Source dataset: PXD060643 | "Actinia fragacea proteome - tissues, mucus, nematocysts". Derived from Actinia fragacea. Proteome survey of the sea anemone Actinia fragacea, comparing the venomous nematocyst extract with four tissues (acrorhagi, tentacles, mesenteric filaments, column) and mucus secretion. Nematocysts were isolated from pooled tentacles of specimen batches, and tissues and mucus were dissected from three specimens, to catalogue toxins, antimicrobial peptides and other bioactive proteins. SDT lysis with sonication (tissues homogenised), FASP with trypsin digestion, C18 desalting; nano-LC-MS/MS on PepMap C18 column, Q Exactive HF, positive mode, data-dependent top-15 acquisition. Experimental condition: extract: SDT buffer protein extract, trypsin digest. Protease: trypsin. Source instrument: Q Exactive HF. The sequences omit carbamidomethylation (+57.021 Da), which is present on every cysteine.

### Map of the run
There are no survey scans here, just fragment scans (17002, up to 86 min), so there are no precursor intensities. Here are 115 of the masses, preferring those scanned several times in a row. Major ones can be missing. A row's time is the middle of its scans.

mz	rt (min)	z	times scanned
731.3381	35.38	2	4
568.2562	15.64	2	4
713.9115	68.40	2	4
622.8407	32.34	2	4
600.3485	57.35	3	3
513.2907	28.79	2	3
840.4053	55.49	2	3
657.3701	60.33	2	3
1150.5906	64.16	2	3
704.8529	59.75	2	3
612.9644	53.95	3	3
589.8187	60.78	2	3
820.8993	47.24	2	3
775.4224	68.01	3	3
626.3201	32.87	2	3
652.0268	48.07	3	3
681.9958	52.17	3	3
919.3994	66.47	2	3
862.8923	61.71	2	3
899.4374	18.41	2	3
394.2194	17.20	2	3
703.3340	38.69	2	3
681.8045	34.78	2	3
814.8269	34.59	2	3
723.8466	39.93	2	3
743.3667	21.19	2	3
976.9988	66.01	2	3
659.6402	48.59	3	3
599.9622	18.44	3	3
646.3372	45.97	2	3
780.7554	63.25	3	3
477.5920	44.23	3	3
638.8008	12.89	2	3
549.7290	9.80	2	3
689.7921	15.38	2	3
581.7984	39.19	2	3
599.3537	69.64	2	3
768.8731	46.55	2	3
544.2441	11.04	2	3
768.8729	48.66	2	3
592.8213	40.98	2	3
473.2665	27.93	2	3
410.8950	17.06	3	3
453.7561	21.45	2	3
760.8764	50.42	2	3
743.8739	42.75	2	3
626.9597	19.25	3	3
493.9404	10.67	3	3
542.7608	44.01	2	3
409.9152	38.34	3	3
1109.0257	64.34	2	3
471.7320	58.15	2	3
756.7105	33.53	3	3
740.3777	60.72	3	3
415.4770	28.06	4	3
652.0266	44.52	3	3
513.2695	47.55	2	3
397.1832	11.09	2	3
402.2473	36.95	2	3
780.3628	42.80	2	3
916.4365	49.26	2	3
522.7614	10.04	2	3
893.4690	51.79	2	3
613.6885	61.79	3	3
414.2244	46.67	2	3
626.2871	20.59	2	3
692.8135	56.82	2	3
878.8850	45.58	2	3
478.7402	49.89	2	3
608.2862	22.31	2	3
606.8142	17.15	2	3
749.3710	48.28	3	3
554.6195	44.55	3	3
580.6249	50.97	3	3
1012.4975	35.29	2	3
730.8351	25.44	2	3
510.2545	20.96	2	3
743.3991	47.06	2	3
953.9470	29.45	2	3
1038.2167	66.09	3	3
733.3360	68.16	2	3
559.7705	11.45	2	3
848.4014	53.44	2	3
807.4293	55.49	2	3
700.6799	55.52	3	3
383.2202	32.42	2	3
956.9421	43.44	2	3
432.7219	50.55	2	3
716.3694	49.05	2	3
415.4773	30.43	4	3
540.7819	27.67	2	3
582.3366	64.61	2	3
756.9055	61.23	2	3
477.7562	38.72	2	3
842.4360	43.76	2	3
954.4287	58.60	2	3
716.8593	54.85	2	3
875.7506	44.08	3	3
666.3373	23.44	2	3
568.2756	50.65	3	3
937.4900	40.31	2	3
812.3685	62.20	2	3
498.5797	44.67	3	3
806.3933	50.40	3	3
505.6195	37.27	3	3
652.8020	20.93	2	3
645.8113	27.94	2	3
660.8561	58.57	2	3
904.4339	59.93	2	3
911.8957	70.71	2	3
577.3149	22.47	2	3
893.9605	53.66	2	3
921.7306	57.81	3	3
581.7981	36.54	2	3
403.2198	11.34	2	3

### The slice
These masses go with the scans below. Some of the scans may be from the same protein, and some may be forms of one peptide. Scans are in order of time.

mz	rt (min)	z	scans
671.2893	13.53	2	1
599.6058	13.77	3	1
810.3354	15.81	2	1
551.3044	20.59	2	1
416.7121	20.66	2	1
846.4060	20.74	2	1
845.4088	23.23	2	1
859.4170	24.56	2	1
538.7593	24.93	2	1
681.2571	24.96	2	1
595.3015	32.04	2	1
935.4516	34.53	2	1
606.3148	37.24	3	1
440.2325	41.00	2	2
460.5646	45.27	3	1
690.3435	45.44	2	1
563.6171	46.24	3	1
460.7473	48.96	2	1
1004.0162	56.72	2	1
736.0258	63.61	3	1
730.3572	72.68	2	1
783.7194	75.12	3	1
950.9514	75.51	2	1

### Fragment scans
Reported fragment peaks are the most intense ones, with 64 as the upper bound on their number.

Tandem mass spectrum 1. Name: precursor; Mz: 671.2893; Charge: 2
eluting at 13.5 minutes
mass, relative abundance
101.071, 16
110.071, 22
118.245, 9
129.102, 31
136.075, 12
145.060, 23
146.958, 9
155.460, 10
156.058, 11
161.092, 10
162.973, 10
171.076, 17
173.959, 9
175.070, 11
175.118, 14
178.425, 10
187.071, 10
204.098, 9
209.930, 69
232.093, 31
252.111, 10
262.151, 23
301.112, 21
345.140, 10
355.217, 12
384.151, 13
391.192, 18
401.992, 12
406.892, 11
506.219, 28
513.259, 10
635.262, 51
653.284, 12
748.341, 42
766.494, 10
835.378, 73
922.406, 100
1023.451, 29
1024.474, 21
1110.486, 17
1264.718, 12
What each peak is: y1 +R = 175.12 | y2 +S = 262.15 | y3 +E = 391.19 | y4 +D = 506.22 | y5 +E = 635.26 | y6 +I = 748.34 | y7 +S = 835.38 | y8 +S = 922.41 | y9 +T = 1023.45 | y10 +S = 1110.49 | b2 +SG = 145.06 | b3 +S = 232.09 | b4-H2O = 301.11 | a3 = 204.10 | int. SS = 175.07
Proposed sequence: SGSSTSSIEDESR
ID confidence: 99%
Protein: Homer protein homolog 2-like isoform X3 (LOC116294609, A0A6P8HZK8, Actinia tenebrosa)

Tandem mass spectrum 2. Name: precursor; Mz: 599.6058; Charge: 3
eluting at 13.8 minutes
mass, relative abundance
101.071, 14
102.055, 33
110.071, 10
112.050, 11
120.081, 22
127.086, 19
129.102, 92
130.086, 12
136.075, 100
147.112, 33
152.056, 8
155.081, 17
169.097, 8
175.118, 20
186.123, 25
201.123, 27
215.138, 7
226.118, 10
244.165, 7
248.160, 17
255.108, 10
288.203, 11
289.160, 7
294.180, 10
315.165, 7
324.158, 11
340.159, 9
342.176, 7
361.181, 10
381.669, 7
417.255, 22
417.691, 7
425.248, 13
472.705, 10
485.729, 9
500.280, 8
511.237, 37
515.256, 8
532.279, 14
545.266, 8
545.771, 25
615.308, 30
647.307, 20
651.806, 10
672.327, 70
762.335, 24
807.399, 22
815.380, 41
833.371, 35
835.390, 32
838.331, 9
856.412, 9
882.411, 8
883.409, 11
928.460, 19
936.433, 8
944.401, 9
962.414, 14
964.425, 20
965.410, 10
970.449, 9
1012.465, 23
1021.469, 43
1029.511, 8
What each peak is: y1 +R = 175.12 | y2 +N = 289.16 | y3 +K = 417.26 | y4 +D = 532.28 | y5 +D = 647.31 | y5++ = 324.16 | y6 +D = 762.34 | y6++ = 381.67 | y7 +A = 833.37 | y8 +E = 962.41 | b3++ +RIT = 186.12 | b4 +E = 500.28 | b5 +D = 615.31 | b6 +G = 672.33 | b7 +Y = 835.39 | b8 +E = 964.43 | y4-NH3 = 515.26 | y8-H2O = 944.40 | y8-H2O++ = 472.71 | b2-NH3++ = 127.09 | a7 = 807.40 | a8 = 936.43 | int. IT = 215.14 | imm(E) = 102.06 | imm(Y) = 136.08
Proposed sequence: RITEDGYEADDDKNR
ID confidence: 99%
Protein: Uncharacterized protein LOC116290008 (LOC116290008, A0A6P8H8T6, Actinia tenebrosa)

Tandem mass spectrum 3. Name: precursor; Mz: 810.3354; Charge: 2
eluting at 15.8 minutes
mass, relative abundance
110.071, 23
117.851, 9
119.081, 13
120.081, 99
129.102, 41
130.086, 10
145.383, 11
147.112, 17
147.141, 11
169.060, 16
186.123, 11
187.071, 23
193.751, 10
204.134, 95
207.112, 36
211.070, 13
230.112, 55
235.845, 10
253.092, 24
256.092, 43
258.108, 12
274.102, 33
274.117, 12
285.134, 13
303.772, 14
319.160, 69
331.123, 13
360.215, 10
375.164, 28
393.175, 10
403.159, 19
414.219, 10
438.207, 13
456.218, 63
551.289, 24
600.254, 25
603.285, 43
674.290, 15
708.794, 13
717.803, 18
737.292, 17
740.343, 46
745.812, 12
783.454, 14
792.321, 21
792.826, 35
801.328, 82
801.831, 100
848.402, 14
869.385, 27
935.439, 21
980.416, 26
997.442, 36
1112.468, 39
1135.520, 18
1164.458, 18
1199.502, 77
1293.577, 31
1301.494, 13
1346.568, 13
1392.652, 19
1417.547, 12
What each peak is: y1 +K = 147.11 | y2 +G = 204.13 | y3 +D = 319.16 | y4 +H = 456.22 | y5 +F = 603.29 | y6 +H = 740.34 | y7 +E = 869.39 | y8 +Q = 997.44 | y9 +D = 1112.47 | y10 +S = 1199.50 | y10++ = 600.25 | y11 +F = 1346.57 | y13++ +GS = 745.81 | b2 +EG = 187.07 | b3 +S = 274.10 | b10 = 1164.46 | y1-H2O = 129.10 | y1-NH3 = 130.09 | y2-H2O = 186.12 | y4-H2O = 438.21 | y8-NH3 = 980.42 | y12-NH3++ = 708.79 | b2-H2O = 169.06 | b3-H2O = 256.09 | b4-H2O = 403.16 | precursor-H2O++ = 801.33 | int. QE-CO = 230.11 | int. HD = 253.09 | int. QE = 258.11 | int. HF = 285.13 | int. SDQ = 331.12 | imm(H) = 110.07 | imm(F) = 120.08 | precursor-H2O++ M+1 = 801.83
Proposed sequence: EGSFSDQEHFHDGK
ID confidence: 90%
Protein: Reticulocalbin-3 (LOC116295890, A0A6P8HTJ0, Actinia tenebrosa)

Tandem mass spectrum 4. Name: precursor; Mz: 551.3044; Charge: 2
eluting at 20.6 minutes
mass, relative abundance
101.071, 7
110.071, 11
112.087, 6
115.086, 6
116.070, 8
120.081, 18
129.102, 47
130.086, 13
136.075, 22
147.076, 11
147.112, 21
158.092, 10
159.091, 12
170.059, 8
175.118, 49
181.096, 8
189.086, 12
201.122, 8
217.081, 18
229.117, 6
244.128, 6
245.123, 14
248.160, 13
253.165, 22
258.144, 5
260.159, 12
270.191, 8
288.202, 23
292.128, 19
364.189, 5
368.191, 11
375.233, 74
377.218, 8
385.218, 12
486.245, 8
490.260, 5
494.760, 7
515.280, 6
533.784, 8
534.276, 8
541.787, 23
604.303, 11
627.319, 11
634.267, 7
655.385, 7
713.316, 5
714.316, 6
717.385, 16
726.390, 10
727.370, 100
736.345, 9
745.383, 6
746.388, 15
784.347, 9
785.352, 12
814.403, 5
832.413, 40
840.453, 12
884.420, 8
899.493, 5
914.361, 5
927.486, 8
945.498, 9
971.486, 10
What each peak is: y1 +R = 175.12 | y3 +IS = 375.23 | y4 +D = 490.26 | y5 +N = 604.30 | y6 +L = 717.39 | y7 +D = 832.41 | y8++ +R = 494.76 | b2 +LR = 270.19 | b3 +D = 385.22 | b6 +LND = 727.37 | b6++ = 364.19 | b7 +I = 840.45 | b8 +S = 927.49 | y1-NH3 = 158.09 | y2-NH3 = 245.12 | y7-H2O = 814.40 | y8-NH3 = 971.49 | y8-NH3++ = 486.25 | b2-NH3 = 253.17 | b3-NH3 = 368.19 | a8 = 899.49 | int. IS = 201.12 | int. DL = 229.12 | imm(R-NH3) = 112.09
Proposed sequence: LRDLNDISR
ID confidence: 99%
Protein: Tropomyosin-2-like (LOC116287308, A0A6P8H2K8, Actinia tenebrosa)

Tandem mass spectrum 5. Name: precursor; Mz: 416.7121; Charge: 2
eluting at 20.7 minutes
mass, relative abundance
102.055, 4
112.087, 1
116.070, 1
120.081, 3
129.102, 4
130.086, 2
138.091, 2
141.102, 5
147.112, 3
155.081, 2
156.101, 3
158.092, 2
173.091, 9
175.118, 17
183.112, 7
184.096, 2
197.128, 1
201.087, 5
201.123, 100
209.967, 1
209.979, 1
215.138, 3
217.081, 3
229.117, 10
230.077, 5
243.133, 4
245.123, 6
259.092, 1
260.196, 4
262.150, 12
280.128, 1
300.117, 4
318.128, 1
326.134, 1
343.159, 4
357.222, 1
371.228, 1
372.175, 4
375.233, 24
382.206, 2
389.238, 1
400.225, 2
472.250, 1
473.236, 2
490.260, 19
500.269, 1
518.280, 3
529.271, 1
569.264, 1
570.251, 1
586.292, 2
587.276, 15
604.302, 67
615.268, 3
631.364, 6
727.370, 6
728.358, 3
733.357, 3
Relative to scan 4, this peptide measures about 269.18 Da lighter. Shared peaks include that scan's y1, y3, y4 and y5.
What each peak is: y1 +R = 175.12 | y2 +S = 262.15 | y3 +I = 375.23 | y4 +D = 490.26 | y5 +N = 604.30 | b2 +DL = 229.12 | b3 +N = 343.16 | y1-NH3 = 158.09 | y2-NH3 = 245.12 | y3-H2O = 357.22 | y4-H2O = 472.25 | y4-NH3 = 473.24 | y5-H2O = 586.29 | y5-NH3 = 587.28 | b3-NH3 = 326.13 | a2 = 201.12 | int. ND = 230.08 | imm(R-NH3) = 112.09
Proposed sequence: DLNDISR
ID confidence: 99%
Protein: Tropomyosin-2-like (LOC116287308, A0A6P8H2K8, Actinia tenebrosa)

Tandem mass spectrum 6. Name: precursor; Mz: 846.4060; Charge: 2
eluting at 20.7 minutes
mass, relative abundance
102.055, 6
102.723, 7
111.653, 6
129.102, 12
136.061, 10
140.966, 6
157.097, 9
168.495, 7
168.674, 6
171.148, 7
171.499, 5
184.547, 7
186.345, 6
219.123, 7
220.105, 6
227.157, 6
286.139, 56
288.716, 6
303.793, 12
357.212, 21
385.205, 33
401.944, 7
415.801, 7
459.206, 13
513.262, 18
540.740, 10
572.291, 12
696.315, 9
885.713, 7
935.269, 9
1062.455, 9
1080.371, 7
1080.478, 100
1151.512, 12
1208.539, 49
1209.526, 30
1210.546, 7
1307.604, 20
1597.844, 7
What each peak is: y7 = 696.32 | y11 = 1080.48 | y11++ = 540.74 | y12 +A = 1151.51 | y13 +G = 1208.54 | y14 +V = 1307.60 | b2 +VG = 157.10 | b3 +E = 286.14 | b4 +V = 385.21 | a2 = 129.10 | a4 = 357.21 | imm(E) = 102.06
Proposed sequence: VGEVVGAPGTESSSSSNK
ID confidence: 90%
Protein: Phospholipase A-2-activating protein-like (LOC116308156, A0A6P8J418, Actinia tenebrosa)

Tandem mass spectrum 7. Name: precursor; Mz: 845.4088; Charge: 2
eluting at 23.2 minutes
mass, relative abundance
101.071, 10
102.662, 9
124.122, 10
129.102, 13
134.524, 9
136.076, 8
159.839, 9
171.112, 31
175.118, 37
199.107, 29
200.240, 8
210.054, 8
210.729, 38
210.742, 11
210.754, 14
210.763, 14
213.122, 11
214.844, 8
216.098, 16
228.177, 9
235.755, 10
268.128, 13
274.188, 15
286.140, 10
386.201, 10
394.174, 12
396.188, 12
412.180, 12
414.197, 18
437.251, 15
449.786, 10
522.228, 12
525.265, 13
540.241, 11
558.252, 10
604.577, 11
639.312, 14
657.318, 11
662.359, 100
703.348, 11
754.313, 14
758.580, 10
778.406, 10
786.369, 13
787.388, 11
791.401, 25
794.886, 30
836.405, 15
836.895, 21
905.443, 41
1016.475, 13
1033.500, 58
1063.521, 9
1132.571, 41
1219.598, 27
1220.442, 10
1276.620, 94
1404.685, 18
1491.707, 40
What each peak is: y1 +R = 175.12 | y2 +V = 274.19 | y3 +Y = 437.25 | y5 +PQ = 662.36 | y6 +E = 791.40 | y7 +N = 905.44 | y8 +Q = 1033.50 | y9 +V = 1132.57 | y10 +S = 1219.60 | y11 +G = 1276.62 | y12 +Q = 1404.69 | y13 +S = 1491.71 | y14++ +P = 794.89 | b2 +TP = 199.11 | b3 +S = 286.14 | b4 +Q = 414.20 | b6 +GS = 558.25 | b7 +V = 657.32 | y8-NH3 = 1016.48 | y14-NH3++ = 786.37 | b3-H2O = 268.13 | b4-H2O = 396.19 | b6-H2O = 540.24 | b7-H2O = 639.31 | a2 = 171.11 | a4 = 386.20 | precursor-H2O++ = 836.41 | precursor-NH3++ = 836.90 | int. SQ = 216.10 | imm(Q) = 101.07 | imm(Y) = 136.08
Proposed sequence: TPSQGSVQNEPQYVR
ID confidence: 90%
Protein: Uncharacterized protein LOC116290008 (LOC116290008, A0A6P8H8T6, Actinia tenebrosa)

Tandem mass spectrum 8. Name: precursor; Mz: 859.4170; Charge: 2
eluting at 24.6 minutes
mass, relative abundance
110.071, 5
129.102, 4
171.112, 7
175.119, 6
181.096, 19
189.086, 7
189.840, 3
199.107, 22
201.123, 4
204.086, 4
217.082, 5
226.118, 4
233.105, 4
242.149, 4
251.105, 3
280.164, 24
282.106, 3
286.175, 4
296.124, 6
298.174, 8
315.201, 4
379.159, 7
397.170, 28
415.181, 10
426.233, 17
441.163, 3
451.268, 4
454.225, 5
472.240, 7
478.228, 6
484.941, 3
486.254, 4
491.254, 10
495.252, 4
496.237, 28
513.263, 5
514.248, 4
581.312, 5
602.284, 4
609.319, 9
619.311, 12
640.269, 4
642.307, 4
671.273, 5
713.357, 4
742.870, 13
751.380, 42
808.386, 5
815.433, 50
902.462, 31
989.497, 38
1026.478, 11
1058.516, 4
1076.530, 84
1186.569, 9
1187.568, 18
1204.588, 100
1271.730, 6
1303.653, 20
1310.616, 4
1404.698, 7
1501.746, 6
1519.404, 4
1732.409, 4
What each peak is: y1 +R = 175.12 | y4 +NTT = 491.25 | y5 +Q = 619.31 | y7 +PV = 815.43 | y8 +S = 902.46 | y9 +S = 989.50 | y9++ = 495.25 | y10 +S = 1076.53 | y11 +Q = 1204.59 | y12 +V = 1303.65 | y13 +T = 1404.70 | y14 +P = 1501.75 | y14++ = 751.38 | b2 +DT = 217.08 | b4 +PT = 415.18 | b5 +V = 514.25 | b6 +Q = 642.31 | y5-NH3 = 602.28 | y10-H2O = 1058.52 | y11-H2O = 1186.57 | y11-NH3 = 1187.57 | y14-NH3++ = 742.87 | b3-H2O = 296.12 | b4-H2O = 397.17 | b5-H2O = 496.24 | a2 = 189.09 | a5 = 486.25 | int. TP-CO = 171.11 | int. TP-H2O = 181.10 | int. TP = 199.11 | int. TV = 201.12 | int. PTV-H2O = 280.16 | int. PTV = 298.17 | int. PTVQ = 426.23 | int. PTVQS = 513.26
Proposed sequence: DTPTVQSSSPVQNTTR
ID confidence: 90%
Protein: Arf-GAP domain and FG repeat-containing protein 1-like (LOC116303489, A0A6P8IRM5, Actinia tenebrosa)

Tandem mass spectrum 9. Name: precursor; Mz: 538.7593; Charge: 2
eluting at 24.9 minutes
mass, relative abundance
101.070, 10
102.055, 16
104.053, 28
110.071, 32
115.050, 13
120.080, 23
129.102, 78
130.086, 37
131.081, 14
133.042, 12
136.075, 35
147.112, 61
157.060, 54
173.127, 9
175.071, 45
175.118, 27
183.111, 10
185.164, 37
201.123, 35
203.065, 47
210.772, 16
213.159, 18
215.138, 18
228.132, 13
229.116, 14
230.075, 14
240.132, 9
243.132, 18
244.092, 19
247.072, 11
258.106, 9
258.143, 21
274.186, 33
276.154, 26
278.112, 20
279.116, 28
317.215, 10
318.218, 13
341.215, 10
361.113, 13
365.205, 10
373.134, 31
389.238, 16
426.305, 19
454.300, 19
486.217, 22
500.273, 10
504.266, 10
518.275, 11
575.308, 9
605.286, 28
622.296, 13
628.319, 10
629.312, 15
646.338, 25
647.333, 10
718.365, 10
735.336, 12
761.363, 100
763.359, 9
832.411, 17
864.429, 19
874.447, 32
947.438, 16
What each peak is: y1 +K = 147.11 | y2 +E = 276.15 | y3 +L = 389.24 | y4 +E = 518.28 | y5 +Q = 646.34 | y6 +D = 761.36 | y7 +I = 874.45 | b2 +SD = 203.07 | y1-H2O = 129.10 | y1-NH3 = 130.09 | y2-H2O = 258.14 | y4-H2O = 500.27 | y5-NH3 = 629.31 | a2 = 175.07 | int. DQE = 373.13 | int. IDQE = 486.22 | imm(Q) = 101.07 | imm(E) = 102.06
Proposed sequence: SDIDQELEK
ID confidence: 99%
Protein: Tropomyosin-2-like (LOC116287308, A0A6P8H2K8, Actinia tenebrosa)

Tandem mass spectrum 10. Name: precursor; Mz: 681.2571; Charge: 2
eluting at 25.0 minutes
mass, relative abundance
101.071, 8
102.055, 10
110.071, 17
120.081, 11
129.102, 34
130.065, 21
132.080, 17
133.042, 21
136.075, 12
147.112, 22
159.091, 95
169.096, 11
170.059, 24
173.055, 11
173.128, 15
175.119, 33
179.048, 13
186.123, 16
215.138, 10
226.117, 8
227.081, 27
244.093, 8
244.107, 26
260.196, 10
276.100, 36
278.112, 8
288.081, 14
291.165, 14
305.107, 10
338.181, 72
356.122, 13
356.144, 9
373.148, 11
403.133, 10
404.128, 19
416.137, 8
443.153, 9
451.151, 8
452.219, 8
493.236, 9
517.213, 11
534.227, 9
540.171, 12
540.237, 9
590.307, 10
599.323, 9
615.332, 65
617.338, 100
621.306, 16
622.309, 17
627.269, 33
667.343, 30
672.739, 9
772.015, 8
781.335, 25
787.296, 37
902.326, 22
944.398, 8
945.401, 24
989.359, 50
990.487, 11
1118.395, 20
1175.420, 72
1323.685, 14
What each peak is: y1 +R = 175.12 | y2 +Y = 338.18 | y4 +SD = 540.24 | y5 +S = 627.27 | y6 +C = 787.30 | y7 +D = 902.33 | y8 +S = 989.36 | y9 +E = 1118.40 | y10 +G = 1175.42 | b2 +WG = 244.11 | b3 +E = 373.15 | y7-NH3++ = 443.15 | precursor-NH3++ = 672.74 | imm(E) = 102.06 | imm(C(cam)) = 133.04 | imm(Y) = 136.08 | imm(W) = 159.09
Proposed sequence: WGESDCSSDYR
ID confidence: 99%
Protein: Deleted in malignant brain tumors 1 protein-like isoform X1 (LOC116300431, A0A6P8IAJ2, Actinia tenebrosa)

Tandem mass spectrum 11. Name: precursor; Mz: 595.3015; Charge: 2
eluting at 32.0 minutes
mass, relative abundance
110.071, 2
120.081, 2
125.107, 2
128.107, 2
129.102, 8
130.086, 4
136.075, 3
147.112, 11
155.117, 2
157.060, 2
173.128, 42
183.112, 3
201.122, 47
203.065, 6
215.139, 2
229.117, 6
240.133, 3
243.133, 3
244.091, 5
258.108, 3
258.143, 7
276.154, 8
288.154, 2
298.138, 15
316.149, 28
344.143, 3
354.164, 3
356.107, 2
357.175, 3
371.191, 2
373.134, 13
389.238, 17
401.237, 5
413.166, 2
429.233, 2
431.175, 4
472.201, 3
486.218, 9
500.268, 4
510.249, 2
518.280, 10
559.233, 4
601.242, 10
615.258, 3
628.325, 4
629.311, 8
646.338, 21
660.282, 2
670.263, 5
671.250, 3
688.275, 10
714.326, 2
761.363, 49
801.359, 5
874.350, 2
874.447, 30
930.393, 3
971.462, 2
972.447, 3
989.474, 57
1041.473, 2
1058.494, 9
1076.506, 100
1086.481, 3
Relative to scan 9, the neutral mass is about 113.08 Da heavier. Shared peaks include that scan's y1, y2, y3, y4, y5, y6 and y7. Shifted by that mass: scan 9's b2 to 316.15 (b3 here).
What each peak is: y1 +K = 147.11 | y2 +E = 276.15 | y3 +L = 389.24 | y4 +E = 518.28 | y5 +Q = 646.34 | y6 +D = 761.36 | y7 +I = 874.45 | y8 +D = 989.47 | y9 +S = 1076.51 | b2 +IS = 201.12 | b3 +D = 316.15 | b4 +I = 429.23 | b7 +DQE = 801.36 | y1-H2O = 129.10 | y1-NH3 = 130.09 | y2-H2O = 258.14 | y4-H2O = 500.27 | y5-H2O = 628.33 | y5-NH3 = 629.31 | y8-H2O = 971.46 | y8-NH3 = 972.45 | y9-H2O = 1058.49 | b2-H2O = 183.11 | b3-H2O = 298.14 | a2 = 173.13 | a3 = 288.15 | a4 = 401.24 | int. SD = 203.07 | int. EL-CO = 215.14 | int. DI = 229.12 | int. EL = 243.13 | int. DQ = 244.09 | int. QE = 258.11 | int. DID = 344.14 | int. IDQ = 357.18 | int. QEL = 371.19 | int. DQE = 373.13 | int. SDID = 431.18 | int. DIDQ = 472.20 | int. IDQE = 486.22
Proposed sequence: ISDIDQELEK
ID confidence: 99%
Protein: Tropomyosin-2-like (LOC116287308, A0A6P8H2K8, Actinia tenebrosa)

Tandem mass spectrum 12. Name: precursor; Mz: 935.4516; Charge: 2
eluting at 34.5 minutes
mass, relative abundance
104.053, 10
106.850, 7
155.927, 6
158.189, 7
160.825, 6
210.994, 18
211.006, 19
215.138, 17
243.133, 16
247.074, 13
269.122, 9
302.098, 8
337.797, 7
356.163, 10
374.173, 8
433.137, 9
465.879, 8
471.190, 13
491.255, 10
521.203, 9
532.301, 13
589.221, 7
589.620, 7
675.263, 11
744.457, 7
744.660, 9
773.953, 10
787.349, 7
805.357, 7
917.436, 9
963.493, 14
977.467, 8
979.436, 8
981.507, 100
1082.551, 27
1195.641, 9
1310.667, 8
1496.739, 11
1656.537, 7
What each peak is: y5 = 532.30 | y10 = 981.51 | y10++ = 491.26 | y11 +T = 1082.55 | y12 +L = 1195.64 | y13 +D = 1310.67 | y15 +DA = 1496.74 | b2 +EL = 243.13 | b3 +M = 374.17 | b6 +DAD = 675.26 | y10-H2O = 963.49 | b3-H2O = 356.16 | b4-H2O = 471.19 | a2 = 215.14 | int. MD = 247.07 | int. DAD = 302.10 | int. MDAD = 433.14 | imm(M) = 104.05
Proposed sequence: ELMDADLTPGSHAGQTVK
ID confidence: 90%
Protein: Uncharacterized protein LOC116290008 (LOC116290008, A0A6P8H8T6, Actinia tenebrosa)

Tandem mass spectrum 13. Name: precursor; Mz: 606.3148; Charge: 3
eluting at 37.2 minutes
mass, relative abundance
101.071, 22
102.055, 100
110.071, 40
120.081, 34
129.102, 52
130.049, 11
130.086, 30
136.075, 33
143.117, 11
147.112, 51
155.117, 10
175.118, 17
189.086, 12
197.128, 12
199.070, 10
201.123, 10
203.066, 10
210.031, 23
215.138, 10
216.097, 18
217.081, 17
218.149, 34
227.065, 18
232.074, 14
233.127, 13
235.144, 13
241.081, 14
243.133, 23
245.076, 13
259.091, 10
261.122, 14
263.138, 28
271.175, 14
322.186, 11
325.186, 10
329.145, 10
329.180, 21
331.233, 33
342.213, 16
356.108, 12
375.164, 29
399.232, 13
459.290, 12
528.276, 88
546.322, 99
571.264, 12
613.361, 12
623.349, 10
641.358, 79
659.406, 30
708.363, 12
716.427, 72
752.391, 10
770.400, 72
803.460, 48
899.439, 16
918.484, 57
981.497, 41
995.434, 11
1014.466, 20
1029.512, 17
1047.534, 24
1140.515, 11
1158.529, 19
What each peak is: y1 +K = 147.11 | y2 +A = 218.15 | y3 +L = 331.23 | y4 +Q = 459.29 | y5 +S = 546.32 | y6 +L = 659.41 | y7 +G = 716.43 | y8 +S = 803.46 | y9 +D = 918.48 | y10 +E = 1047.53 | b3 +KAA = 271.18 | b4 +A = 342.21 | b5 +G = 399.23 | b6 +E = 528.28 | b7 +L = 641.36 | b8 +E = 770.40 | b9 +E = 899.44 | b10 +D = 1014.47 | b12 +SG = 1158.53 | y1-H2O = 129.10 | y1-NH3 = 130.09 | y2-NH3 = 201.12 | y10-H2O = 1029.51 | b4-NH3 = 325.19 | b7-H2O = 623.35 | b8-H2O = 752.39 | b12-H2O = 1140.52 | a7 = 613.36 | int. DS = 203.07 | int. EL-CO = 215.14 | int. SQ = 216.10 | int. ED-CO = 217.08 | int. ED-H2O = 227.07 | int. EE-H2O = 241.08 | int. EL = 243.13 | int. ED = 245.08 | int. EE = 259.09 | int. AAGE = 329.15 | int. LSQ = 329.18 | imm(Q) = 101.07 | imm(E) = 102.06
Proposed sequence: KAAAGELEEDSGLSQLAK
ID confidence: 99%
Protein: EF-hand domain-containing protein D2-like (LOC116296524, A0A6P8HVH6, Actinia tenebrosa)

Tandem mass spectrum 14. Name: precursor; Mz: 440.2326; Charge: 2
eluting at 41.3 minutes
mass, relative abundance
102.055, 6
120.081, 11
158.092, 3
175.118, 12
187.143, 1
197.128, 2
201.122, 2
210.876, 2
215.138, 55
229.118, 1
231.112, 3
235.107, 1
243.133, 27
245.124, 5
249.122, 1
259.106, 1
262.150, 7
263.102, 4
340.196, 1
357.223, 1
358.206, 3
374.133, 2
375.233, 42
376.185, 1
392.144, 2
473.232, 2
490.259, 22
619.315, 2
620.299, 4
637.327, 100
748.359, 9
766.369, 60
What each peak is: y1 +R = 175.12 | y2 +S = 262.15 | y3 +L = 375.23 | y4 +D = 490.26 | y5 +F = 637.33 | y6 +E = 766.37 | b2 +IE = 243.13 | y1-NH3 = 158.09 | y2-NH3 = 245.12 | y3-H2O = 357.22 | y3-NH3 = 358.21 | y4-NH3 = 473.23 | y5-H2O = 619.32 | y5-NH3 = 620.30 | y6-H2O = 748.36 | a2 = 215.14 | int. LS = 201.12 | int. DL = 229.12 | int. FD-CO = 235.11 | int. FD = 263.10 | int. EFD-H2O = 374.13 | int. FDL = 376.19 | int. EFD = 392.14 | imm(E) = 102.06 | imm(F) = 120.08
Proposed sequence: IEFDLSR
ID confidence: 99%
Protein: Tropomyosin-2-like (LOC116287308, A0A6P8H2K8, Actinia tenebrosa)

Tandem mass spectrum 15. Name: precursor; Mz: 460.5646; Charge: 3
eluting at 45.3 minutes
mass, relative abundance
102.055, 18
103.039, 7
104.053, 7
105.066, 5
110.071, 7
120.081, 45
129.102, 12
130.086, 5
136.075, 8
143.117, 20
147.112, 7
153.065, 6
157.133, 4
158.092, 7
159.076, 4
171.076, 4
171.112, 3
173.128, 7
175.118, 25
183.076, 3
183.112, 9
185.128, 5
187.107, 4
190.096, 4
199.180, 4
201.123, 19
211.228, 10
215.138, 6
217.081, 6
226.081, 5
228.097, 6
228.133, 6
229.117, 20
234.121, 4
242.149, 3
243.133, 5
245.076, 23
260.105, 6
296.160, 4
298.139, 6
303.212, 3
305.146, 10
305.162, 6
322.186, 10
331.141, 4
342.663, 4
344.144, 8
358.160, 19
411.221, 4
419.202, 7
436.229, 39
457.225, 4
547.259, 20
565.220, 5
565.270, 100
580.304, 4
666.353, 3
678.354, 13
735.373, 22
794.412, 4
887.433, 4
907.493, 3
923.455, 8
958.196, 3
What each peak is: y1 +R = 175.12 | y2 +F = 322.19 | y3 +N = 436.23 | y4 +E = 565.27 | y5 +I = 678.35 | y6 +G = 735.37 | y8 +ST = 923.46 | b2 +LD = 229.12 | b3 +E = 358.16 | b4 +V = 457.23 | y1-NH3 = 158.09 | y2-NH3 = 305.16 | y3-NH3 = 419.20 | y4-H2O = 547.26 | a2 = 201.12 | int. GI-CO = 143.12 | int. TG = 159.08 | int. GI = 171.11 | int. VS = 187.11 | int. IE-CO = 215.14 | int. DE-CO = 217.08 | int. IE = 243.13 | int. DE = 245.08 | int. DEV = 344.14 | imm(E) = 102.06 | imm(F) = 120.08
Proposed sequence: LDEVSTGIENFR
ID confidence: 99%
Protein: Tropomyosin-2-like (LOC116287308, A0A6P8H2K8, Actinia tenebrosa)

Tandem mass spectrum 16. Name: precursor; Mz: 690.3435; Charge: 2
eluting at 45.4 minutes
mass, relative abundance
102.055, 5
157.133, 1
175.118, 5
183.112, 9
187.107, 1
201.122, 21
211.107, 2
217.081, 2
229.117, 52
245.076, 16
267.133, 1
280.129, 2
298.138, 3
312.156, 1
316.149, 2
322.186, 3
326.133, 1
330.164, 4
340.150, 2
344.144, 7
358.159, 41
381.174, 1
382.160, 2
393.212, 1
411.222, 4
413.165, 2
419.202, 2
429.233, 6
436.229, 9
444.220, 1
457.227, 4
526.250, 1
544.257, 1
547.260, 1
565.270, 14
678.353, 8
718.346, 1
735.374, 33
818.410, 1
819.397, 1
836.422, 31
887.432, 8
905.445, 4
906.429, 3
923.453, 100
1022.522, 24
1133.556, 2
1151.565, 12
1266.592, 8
Same neutral mass as scan 15, at another charge and at about the same time. The peaks in common include scan 15's b4, y1, y2, y3, y4, y5, y6 and y8.
What each peak is: y1 +R = 175.12 | y2 +F = 322.19 | y3 +N = 436.23 | y4 +E = 565.27 | y5 +I = 678.35 | y6 +G = 735.37 | y7 +T = 836.42 | y8 +S = 923.45 | y9 +V = 1022.52 | y10 +E = 1151.57 | y11 +D = 1266.59 | b2 +LD = 229.12 | b3 +E = 358.16 | b4 +V = 457.23 | b5 +S = 544.26 | y3-NH3 = 419.20 | y4-H2O = 547.26 | y6-NH3 = 718.35 | y7-H2O = 818.41 | y7-NH3 = 819.40 | y8-H2O = 905.45 | y8-NH3 = 906.43 | y10-H2O = 1133.56 | b2-H2O = 211.11 | b3-H2O = 340.15 | b5-H2O = 526.25 | a2 = 201.12 | a3 = 330.16 | a4 = 429.23 | int. VS = 187.11 | int. DE-CO = 217.08 | int. DE = 245.08 | int. EVS-H2O = 298.14 | int. EVS = 316.15 | int. DEV-H2O = 326.13 | int. DEV = 344.14 | imm(E) = 102.06
Proposed sequence: LDEVSTGIENFR
ID confidence: 99%
Protein: Tropomyosin-2-like (LOC116287308, A0A6P8H2K8, Actinia tenebrosa)

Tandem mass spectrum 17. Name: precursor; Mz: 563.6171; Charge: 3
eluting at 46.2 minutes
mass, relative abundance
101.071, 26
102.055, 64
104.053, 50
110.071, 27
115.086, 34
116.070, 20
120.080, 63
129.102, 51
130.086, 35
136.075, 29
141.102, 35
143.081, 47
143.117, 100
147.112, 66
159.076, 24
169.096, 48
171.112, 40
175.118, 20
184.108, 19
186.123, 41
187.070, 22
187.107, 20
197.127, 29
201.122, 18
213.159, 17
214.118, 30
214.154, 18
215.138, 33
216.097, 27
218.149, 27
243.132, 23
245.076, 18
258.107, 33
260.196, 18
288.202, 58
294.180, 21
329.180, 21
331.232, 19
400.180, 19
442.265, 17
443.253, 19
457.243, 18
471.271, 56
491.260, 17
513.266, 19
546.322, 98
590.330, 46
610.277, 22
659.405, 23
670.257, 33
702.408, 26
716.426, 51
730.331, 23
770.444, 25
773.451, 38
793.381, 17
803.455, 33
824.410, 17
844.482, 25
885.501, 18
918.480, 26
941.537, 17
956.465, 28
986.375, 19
Against scan 13, the neutral mass is about 128.09 Da lighter. Recurring here: scan 13's y1, y2, y3, y5, y6, y7, y8 and y9. Shifted by that mass: scan 13's b3 to 143.08 (b2 here), b4 to 214.12 (b3 here), b6 to 400.18 (b5 here), b7 to 513.27 (b6 here).
What each peak is: y1 +K = 147.11 | y2 +A = 218.15 | y3 +L = 331.23 | y5 +SQ = 546.32 | y6 +L = 659.41 | y7 +G = 716.43 | y8 +S = 803.46 | y9 +D = 918.48 | b2 +AA = 143.08 | b3 +A = 214.12 | b5 +GE = 400.18 | b6 +L = 513.27 | y1-H2O = 129.10 | y1-NH3 = 130.09 | y2-NH3 = 201.12 | y4-NH3 = 442.27 | a2 = 115.09 | a3 = 186.12 | int. AGE = 258.11 | int. LSQ = 329.18 | imm(Q) = 101.07 | imm(E) = 102.06
Proposed sequence: AAAGELEEDSGLSQLAK
ID confidence: 99%
Protein: EF-hand domain-containing protein D2-like (LOC116296524, A0A6P8HVH6, Actinia tenebrosa)

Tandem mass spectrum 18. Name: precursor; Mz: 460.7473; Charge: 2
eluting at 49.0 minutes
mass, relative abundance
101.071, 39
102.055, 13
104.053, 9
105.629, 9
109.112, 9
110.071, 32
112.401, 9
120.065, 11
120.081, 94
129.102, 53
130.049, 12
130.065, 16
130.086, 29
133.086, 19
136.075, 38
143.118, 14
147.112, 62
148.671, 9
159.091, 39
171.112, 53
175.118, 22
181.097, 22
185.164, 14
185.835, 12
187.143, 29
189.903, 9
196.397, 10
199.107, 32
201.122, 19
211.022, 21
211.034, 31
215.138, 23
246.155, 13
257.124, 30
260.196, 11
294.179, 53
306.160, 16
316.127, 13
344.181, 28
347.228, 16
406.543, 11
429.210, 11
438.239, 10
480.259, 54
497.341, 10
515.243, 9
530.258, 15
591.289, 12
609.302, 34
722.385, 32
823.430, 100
What each peak is: nothing assigned
Proposed sequence: unassigned

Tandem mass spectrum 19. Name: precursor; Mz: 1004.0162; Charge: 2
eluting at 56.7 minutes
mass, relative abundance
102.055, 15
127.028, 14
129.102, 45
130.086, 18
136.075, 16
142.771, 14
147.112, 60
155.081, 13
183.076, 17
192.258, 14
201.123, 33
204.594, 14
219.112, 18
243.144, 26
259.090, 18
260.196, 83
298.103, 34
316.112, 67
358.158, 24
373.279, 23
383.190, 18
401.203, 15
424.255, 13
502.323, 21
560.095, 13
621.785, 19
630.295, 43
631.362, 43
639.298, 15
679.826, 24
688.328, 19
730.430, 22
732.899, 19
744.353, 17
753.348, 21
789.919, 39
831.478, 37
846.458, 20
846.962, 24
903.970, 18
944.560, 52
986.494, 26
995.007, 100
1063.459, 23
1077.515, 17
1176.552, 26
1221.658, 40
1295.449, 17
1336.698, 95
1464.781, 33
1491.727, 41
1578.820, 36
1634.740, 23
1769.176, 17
What each peak is: y1 +K = 147.11 | y2 +I = 260.20 | y3 +I = 373.28 | y4 +E = 502.32 | y5 +E = 631.36 | y6 +V = 730.43 | y7 +T = 831.48 | y8 +L = 944.56 | y10 +NY = 1221.66 | y11 +D = 1336.70 | y12 +K = 1464.78 | y12++ = 732.90 | y13 +N = 1578.82 | y13++ = 789.92 | y14++ +L = 846.46 | y15++ +D = 903.97 | b3 +EAD = 316.11 | b9 = 1063.46 | b10 +L = 1176.55 | b11++ +T = 639.30 | b13++ +VE = 753.35 | b14 +E = 1634.74 | y1-H2O = 129.10 | y1-NH3 = 130.09 | b2-H2O = 183.08 | b3-H2O = 298.10 | b11-H2O++ = 630.30 | b12-H2O++ = 679.83 | b13-H2O++ = 744.35 | a1 = 102.06 | precursor-H2O++ = 995.01 | int. TV = 201.12 | int. NK = 243.14 | int. EE = 259.09 | int. VEE = 358.16 | imm(Y) = 136.08 | y14++ M+1 = 846.96
Proposed sequence: EADLNKDNYLTVEEIIK
ID confidence: 99%
Protein: Reticulocalbin-3 (LOC116295890, A0A6P8HTJ0, Actinia tenebrosa)

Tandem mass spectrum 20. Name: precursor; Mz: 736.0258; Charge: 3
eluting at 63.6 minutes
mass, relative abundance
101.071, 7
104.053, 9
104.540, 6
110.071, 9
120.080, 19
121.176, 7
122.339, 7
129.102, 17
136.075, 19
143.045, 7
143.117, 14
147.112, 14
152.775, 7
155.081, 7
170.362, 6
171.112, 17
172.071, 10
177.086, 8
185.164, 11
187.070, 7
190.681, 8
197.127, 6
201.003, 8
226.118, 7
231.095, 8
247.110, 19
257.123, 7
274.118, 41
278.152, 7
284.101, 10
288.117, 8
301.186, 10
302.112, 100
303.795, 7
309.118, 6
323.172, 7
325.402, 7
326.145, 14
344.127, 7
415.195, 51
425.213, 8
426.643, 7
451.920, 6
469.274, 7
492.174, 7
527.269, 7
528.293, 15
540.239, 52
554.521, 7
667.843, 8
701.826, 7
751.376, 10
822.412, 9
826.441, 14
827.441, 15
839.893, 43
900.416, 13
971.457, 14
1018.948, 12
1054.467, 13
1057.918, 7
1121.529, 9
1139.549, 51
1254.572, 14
What each peak is: y1 +K = 147.11 | y2 +M = 278.15 | y4 +HL = 528.29 | y8 = 900.42 | y9 +A = 971.46 | y11 +PA = 1139.55 | y12 +D = 1254.57 | y17++ = 839.89 | b2 +DW = 302.11 | b3 +I = 415.20 | y1-H2O = 129.10 | y11-H2O = 1121.53 | b2-H2O = 284.10 | a2 = 274.12 | int. PG = 155.08 | int. GN = 172.07 | int. GE = 187.07 | int. PGGN = 326.15 | int. PGGNV = 425.21 | int. PGGNVD = 540.24 | imm(M) = 104.05 | imm(H) = 110.07
Proposed sequence: DWILPGGNVDPAAGEADHLMK
ID confidence: 99%
Protein: Reticulocalbin-3 (LOC116295890, A0A6P8HTJ0, Actinia tenebrosa)

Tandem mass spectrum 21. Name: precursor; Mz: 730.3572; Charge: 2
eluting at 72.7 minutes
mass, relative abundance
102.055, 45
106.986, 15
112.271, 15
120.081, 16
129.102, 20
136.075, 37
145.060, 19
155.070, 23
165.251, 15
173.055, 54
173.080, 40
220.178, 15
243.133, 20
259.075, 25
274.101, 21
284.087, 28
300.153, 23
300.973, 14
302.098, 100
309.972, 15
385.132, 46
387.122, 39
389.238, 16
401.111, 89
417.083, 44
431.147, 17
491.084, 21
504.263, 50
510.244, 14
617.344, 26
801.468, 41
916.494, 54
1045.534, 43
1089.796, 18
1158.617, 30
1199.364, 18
What each peak is: nothing assigned
Proposed sequence: no reliable match

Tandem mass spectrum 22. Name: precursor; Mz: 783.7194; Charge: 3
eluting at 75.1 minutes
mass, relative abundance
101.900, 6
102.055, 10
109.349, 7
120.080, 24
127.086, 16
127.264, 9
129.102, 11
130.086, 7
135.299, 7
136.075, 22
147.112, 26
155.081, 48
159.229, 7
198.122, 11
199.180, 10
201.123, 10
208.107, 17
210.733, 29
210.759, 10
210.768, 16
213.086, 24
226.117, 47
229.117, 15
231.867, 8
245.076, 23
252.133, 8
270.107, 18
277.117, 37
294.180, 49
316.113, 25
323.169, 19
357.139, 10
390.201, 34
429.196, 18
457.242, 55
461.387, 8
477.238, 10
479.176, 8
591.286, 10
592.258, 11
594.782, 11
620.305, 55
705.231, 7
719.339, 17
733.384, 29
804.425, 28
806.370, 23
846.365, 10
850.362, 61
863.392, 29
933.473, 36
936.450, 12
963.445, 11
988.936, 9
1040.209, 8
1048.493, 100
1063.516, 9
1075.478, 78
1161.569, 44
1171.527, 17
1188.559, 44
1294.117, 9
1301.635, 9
What each peak is: y1 +K = 147.11 | y2 +F = 294.18 | y3 +Y = 457.24 | y4 +Y = 620.31 | y5 +I = 733.38 | y6 +A = 804.43 | y7 +E = 933.47 | y8 +D = 1048.49 | y9 +I = 1161.57 | b2 +GP = 155.08 | b3 +A = 226.12 | b4 +P = 323.17 | b6 +PG = 477.24 | b7 +N = 591.29 | b8 +Q = 719.34 | b9 +S = 806.37 | b10 +G = 863.39 | b12 +PD = 1075.48 | b13 +I = 1188.56 | b14 +I = 1301.64 | y1-H2O = 129.10 | y1-NH3 = 130.09 | b3-H2O = 208.11 | b10-NH3 = 846.37 | b13-NH3 = 1171.53 | a2 = 127.09 | a3 = 198.12 | int. DI-CO = 201.12 | int. PD = 213.09 | int. DI = 229.12 | int. DE = 245.08 | int. PPG = 252.13 | int. GPD = 270.11 | int. DEA = 316.11 | int. SGPD = 357.14 | int. IDEA = 429.20 | imm(E) = 102.06 | imm(F) = 120.08 | imm(Y) = 136.08
Proposed sequence: GPAPPGNQSGPDIIDEAIYYFK
ID confidence: 99%
Protein: Actin-related protein 2/3 complex subunit 3 (LOC116307479, A0A6P8J1X6, Actinia tenebrosa)

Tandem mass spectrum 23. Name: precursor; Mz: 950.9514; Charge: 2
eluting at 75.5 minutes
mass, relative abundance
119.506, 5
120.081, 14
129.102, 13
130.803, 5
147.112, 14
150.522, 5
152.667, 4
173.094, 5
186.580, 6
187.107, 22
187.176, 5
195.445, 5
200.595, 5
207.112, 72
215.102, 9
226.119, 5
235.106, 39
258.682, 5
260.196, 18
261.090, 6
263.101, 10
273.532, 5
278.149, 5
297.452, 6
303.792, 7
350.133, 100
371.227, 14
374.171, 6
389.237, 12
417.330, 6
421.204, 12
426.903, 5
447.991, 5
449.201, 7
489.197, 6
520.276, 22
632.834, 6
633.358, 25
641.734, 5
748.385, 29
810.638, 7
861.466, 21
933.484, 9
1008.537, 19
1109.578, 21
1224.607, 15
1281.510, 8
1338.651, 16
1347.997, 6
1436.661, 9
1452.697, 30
What each peak is: y1 +K = 147.11 | y2 +L = 260.20 | y3 +E = 389.24 | y4 +M = 520.28 | y5 +L = 633.36 | y6 +D = 748.39 | y7 +L = 861.47 | y8 +F = 1008.54 | y9 +T = 1109.58 | y10 +D = 1224.61 | y11 +N = 1338.65 | y12 +N = 1452.70 | b2 +SF = 235.11 | b3 +D = 350.13 | b4 +V = 449.20 | y1-H2O = 129.10 | y3-H2O = 371.23 | a2 = 207.11 | a4 = 421.20 | int. DV-CO = 187.11 | int. DV = 215.10 | int. ME = 261.09 | int. FD = 263.10 | int. LME = 374.17 | int. DLME = 489.20 | imm(F) = 120.08
Proposed sequence: SFDVNNDTFLDLMELK
ID confidence: 99%
Protein: EF-hand domain-containing protein D2-like (LOC116296524, A0A6P8HVH6, Actinia tenebrosa)

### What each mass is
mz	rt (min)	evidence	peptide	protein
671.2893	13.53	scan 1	SGSSTSSIEDESR	Homer protein homolog 2-like isoform X3 (A0A6P8HZK8)
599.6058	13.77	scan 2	RITEDGYEADDDKNR	Uncharacterized protein LOC116290008 (A0A6P8H8T6)
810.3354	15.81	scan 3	EGSFSDQEHFHDGK	Reticulocalbin-3 (A0A6P8HTJ0)
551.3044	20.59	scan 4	LRDLNDISR	Tropomyosin-2-like (A0A6P8H2K8)
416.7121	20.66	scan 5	DLNDISR	Tropomyosin-2-like (A0A6P8H2K8)
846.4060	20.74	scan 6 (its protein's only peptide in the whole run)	VGEVVGAPGTESSSSSNK	Phospholipase A-2-activating protein-like (A0A6P8J418) (rests on one peptide)
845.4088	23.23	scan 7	TPSQGSVQNEPQYVR	Uncharacterized protein LOC116290008 (A0A6P8H8T6)
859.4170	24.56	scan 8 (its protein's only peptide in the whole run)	DTPTVQSSSPVQNTTR	Arf-GAP domain and FG repeat-containing protein 1-like (A0A6P8IRM5) (rests on one peptide)
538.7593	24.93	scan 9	SDIDQELEK	Tropomyosin-2-like (A0A6P8H2K8)
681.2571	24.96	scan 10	WGESDCSSDYR	Deleted in malignant brain tumors 1 protein-like isoform X1 (A0A6P8IAJ2)
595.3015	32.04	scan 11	ISDIDQELEK	Tropomyosin-2-like (A0A6P8H2K8)
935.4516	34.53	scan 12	ELMDADLTPGSHAGQTVK	Uncharacterized protein LOC116290008 (A0A6P8H8T6)
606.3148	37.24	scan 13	KAAAGELEEDSGLSQLAK	EF-hand domain-containing protein D2-like (A0A6P8HVH6)
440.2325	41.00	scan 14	IEFDLSR	Tropomyosin-2-like (A0A6P8H2K8)
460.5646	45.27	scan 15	LDEVSTGIENFR	Tropomyosin-2-like (A0A6P8H2K8)
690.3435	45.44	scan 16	LDEVSTGIENFR	Tropomyosin-2-like (A0A6P8H2K8)
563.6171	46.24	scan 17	AAAGELEEDSGLSQLAK	EF-hand domain-containing protein D2-like (A0A6P8HVH6)
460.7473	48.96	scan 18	not assigned	-
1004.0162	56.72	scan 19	EADLNKDNYLTVEEIIK	Reticulocalbin-3 (A0A6P8HTJ0)
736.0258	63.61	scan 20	DWILPGGNVDPAAGEADHLMK	Reticulocalbin-3 (A0A6P8HTJ0)
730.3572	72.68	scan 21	not assigned	-
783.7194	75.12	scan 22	GPAPPGNQSGPDIIDEAIYYFK	Actin-related protein 2/3 complex subunit 3 (A0A6P8J1X6)
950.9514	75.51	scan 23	SFDVNNDTFLDLMELK	EF-hand domain-containing protein D2-like (A0A6P8HVH6)

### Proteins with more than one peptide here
- Scans 2, 7 and 12: 3 peptides of Uncharacterized protein LOC116290008 (LOC116290008, A0A6P8H8T6, Actinia tenebrosa). These scans cover residues 21-38, 144-158 and 1681-1695 of its 1753 residues.
- Scans 3, 19 and 20: 3 peptides of Reticulocalbin-3 (LOC116295890, A0A6P8HTJ0, Actinia tenebrosa). These scans cover residues 33-46 and 258-295 of its 318 residues.
- Scans 4, 5, 9, 11, 14, 15 and 16: 6 peptides of Tropomyosin-2-like (LOC116287308, A0A6P8H2K8, Actinia tenebrosa). These scans cover residues 122-130, 135-141, 153-162 and 216-227 of its 248 residues.
- Scans 13, 17 and 23: 3 peptides of EF-hand domain-containing protein D2-like (LOC116296524, A0A6P8HVH6, Actinia tenebrosa). These scans cover residues 55-70 and 111-128 of its 195 residues.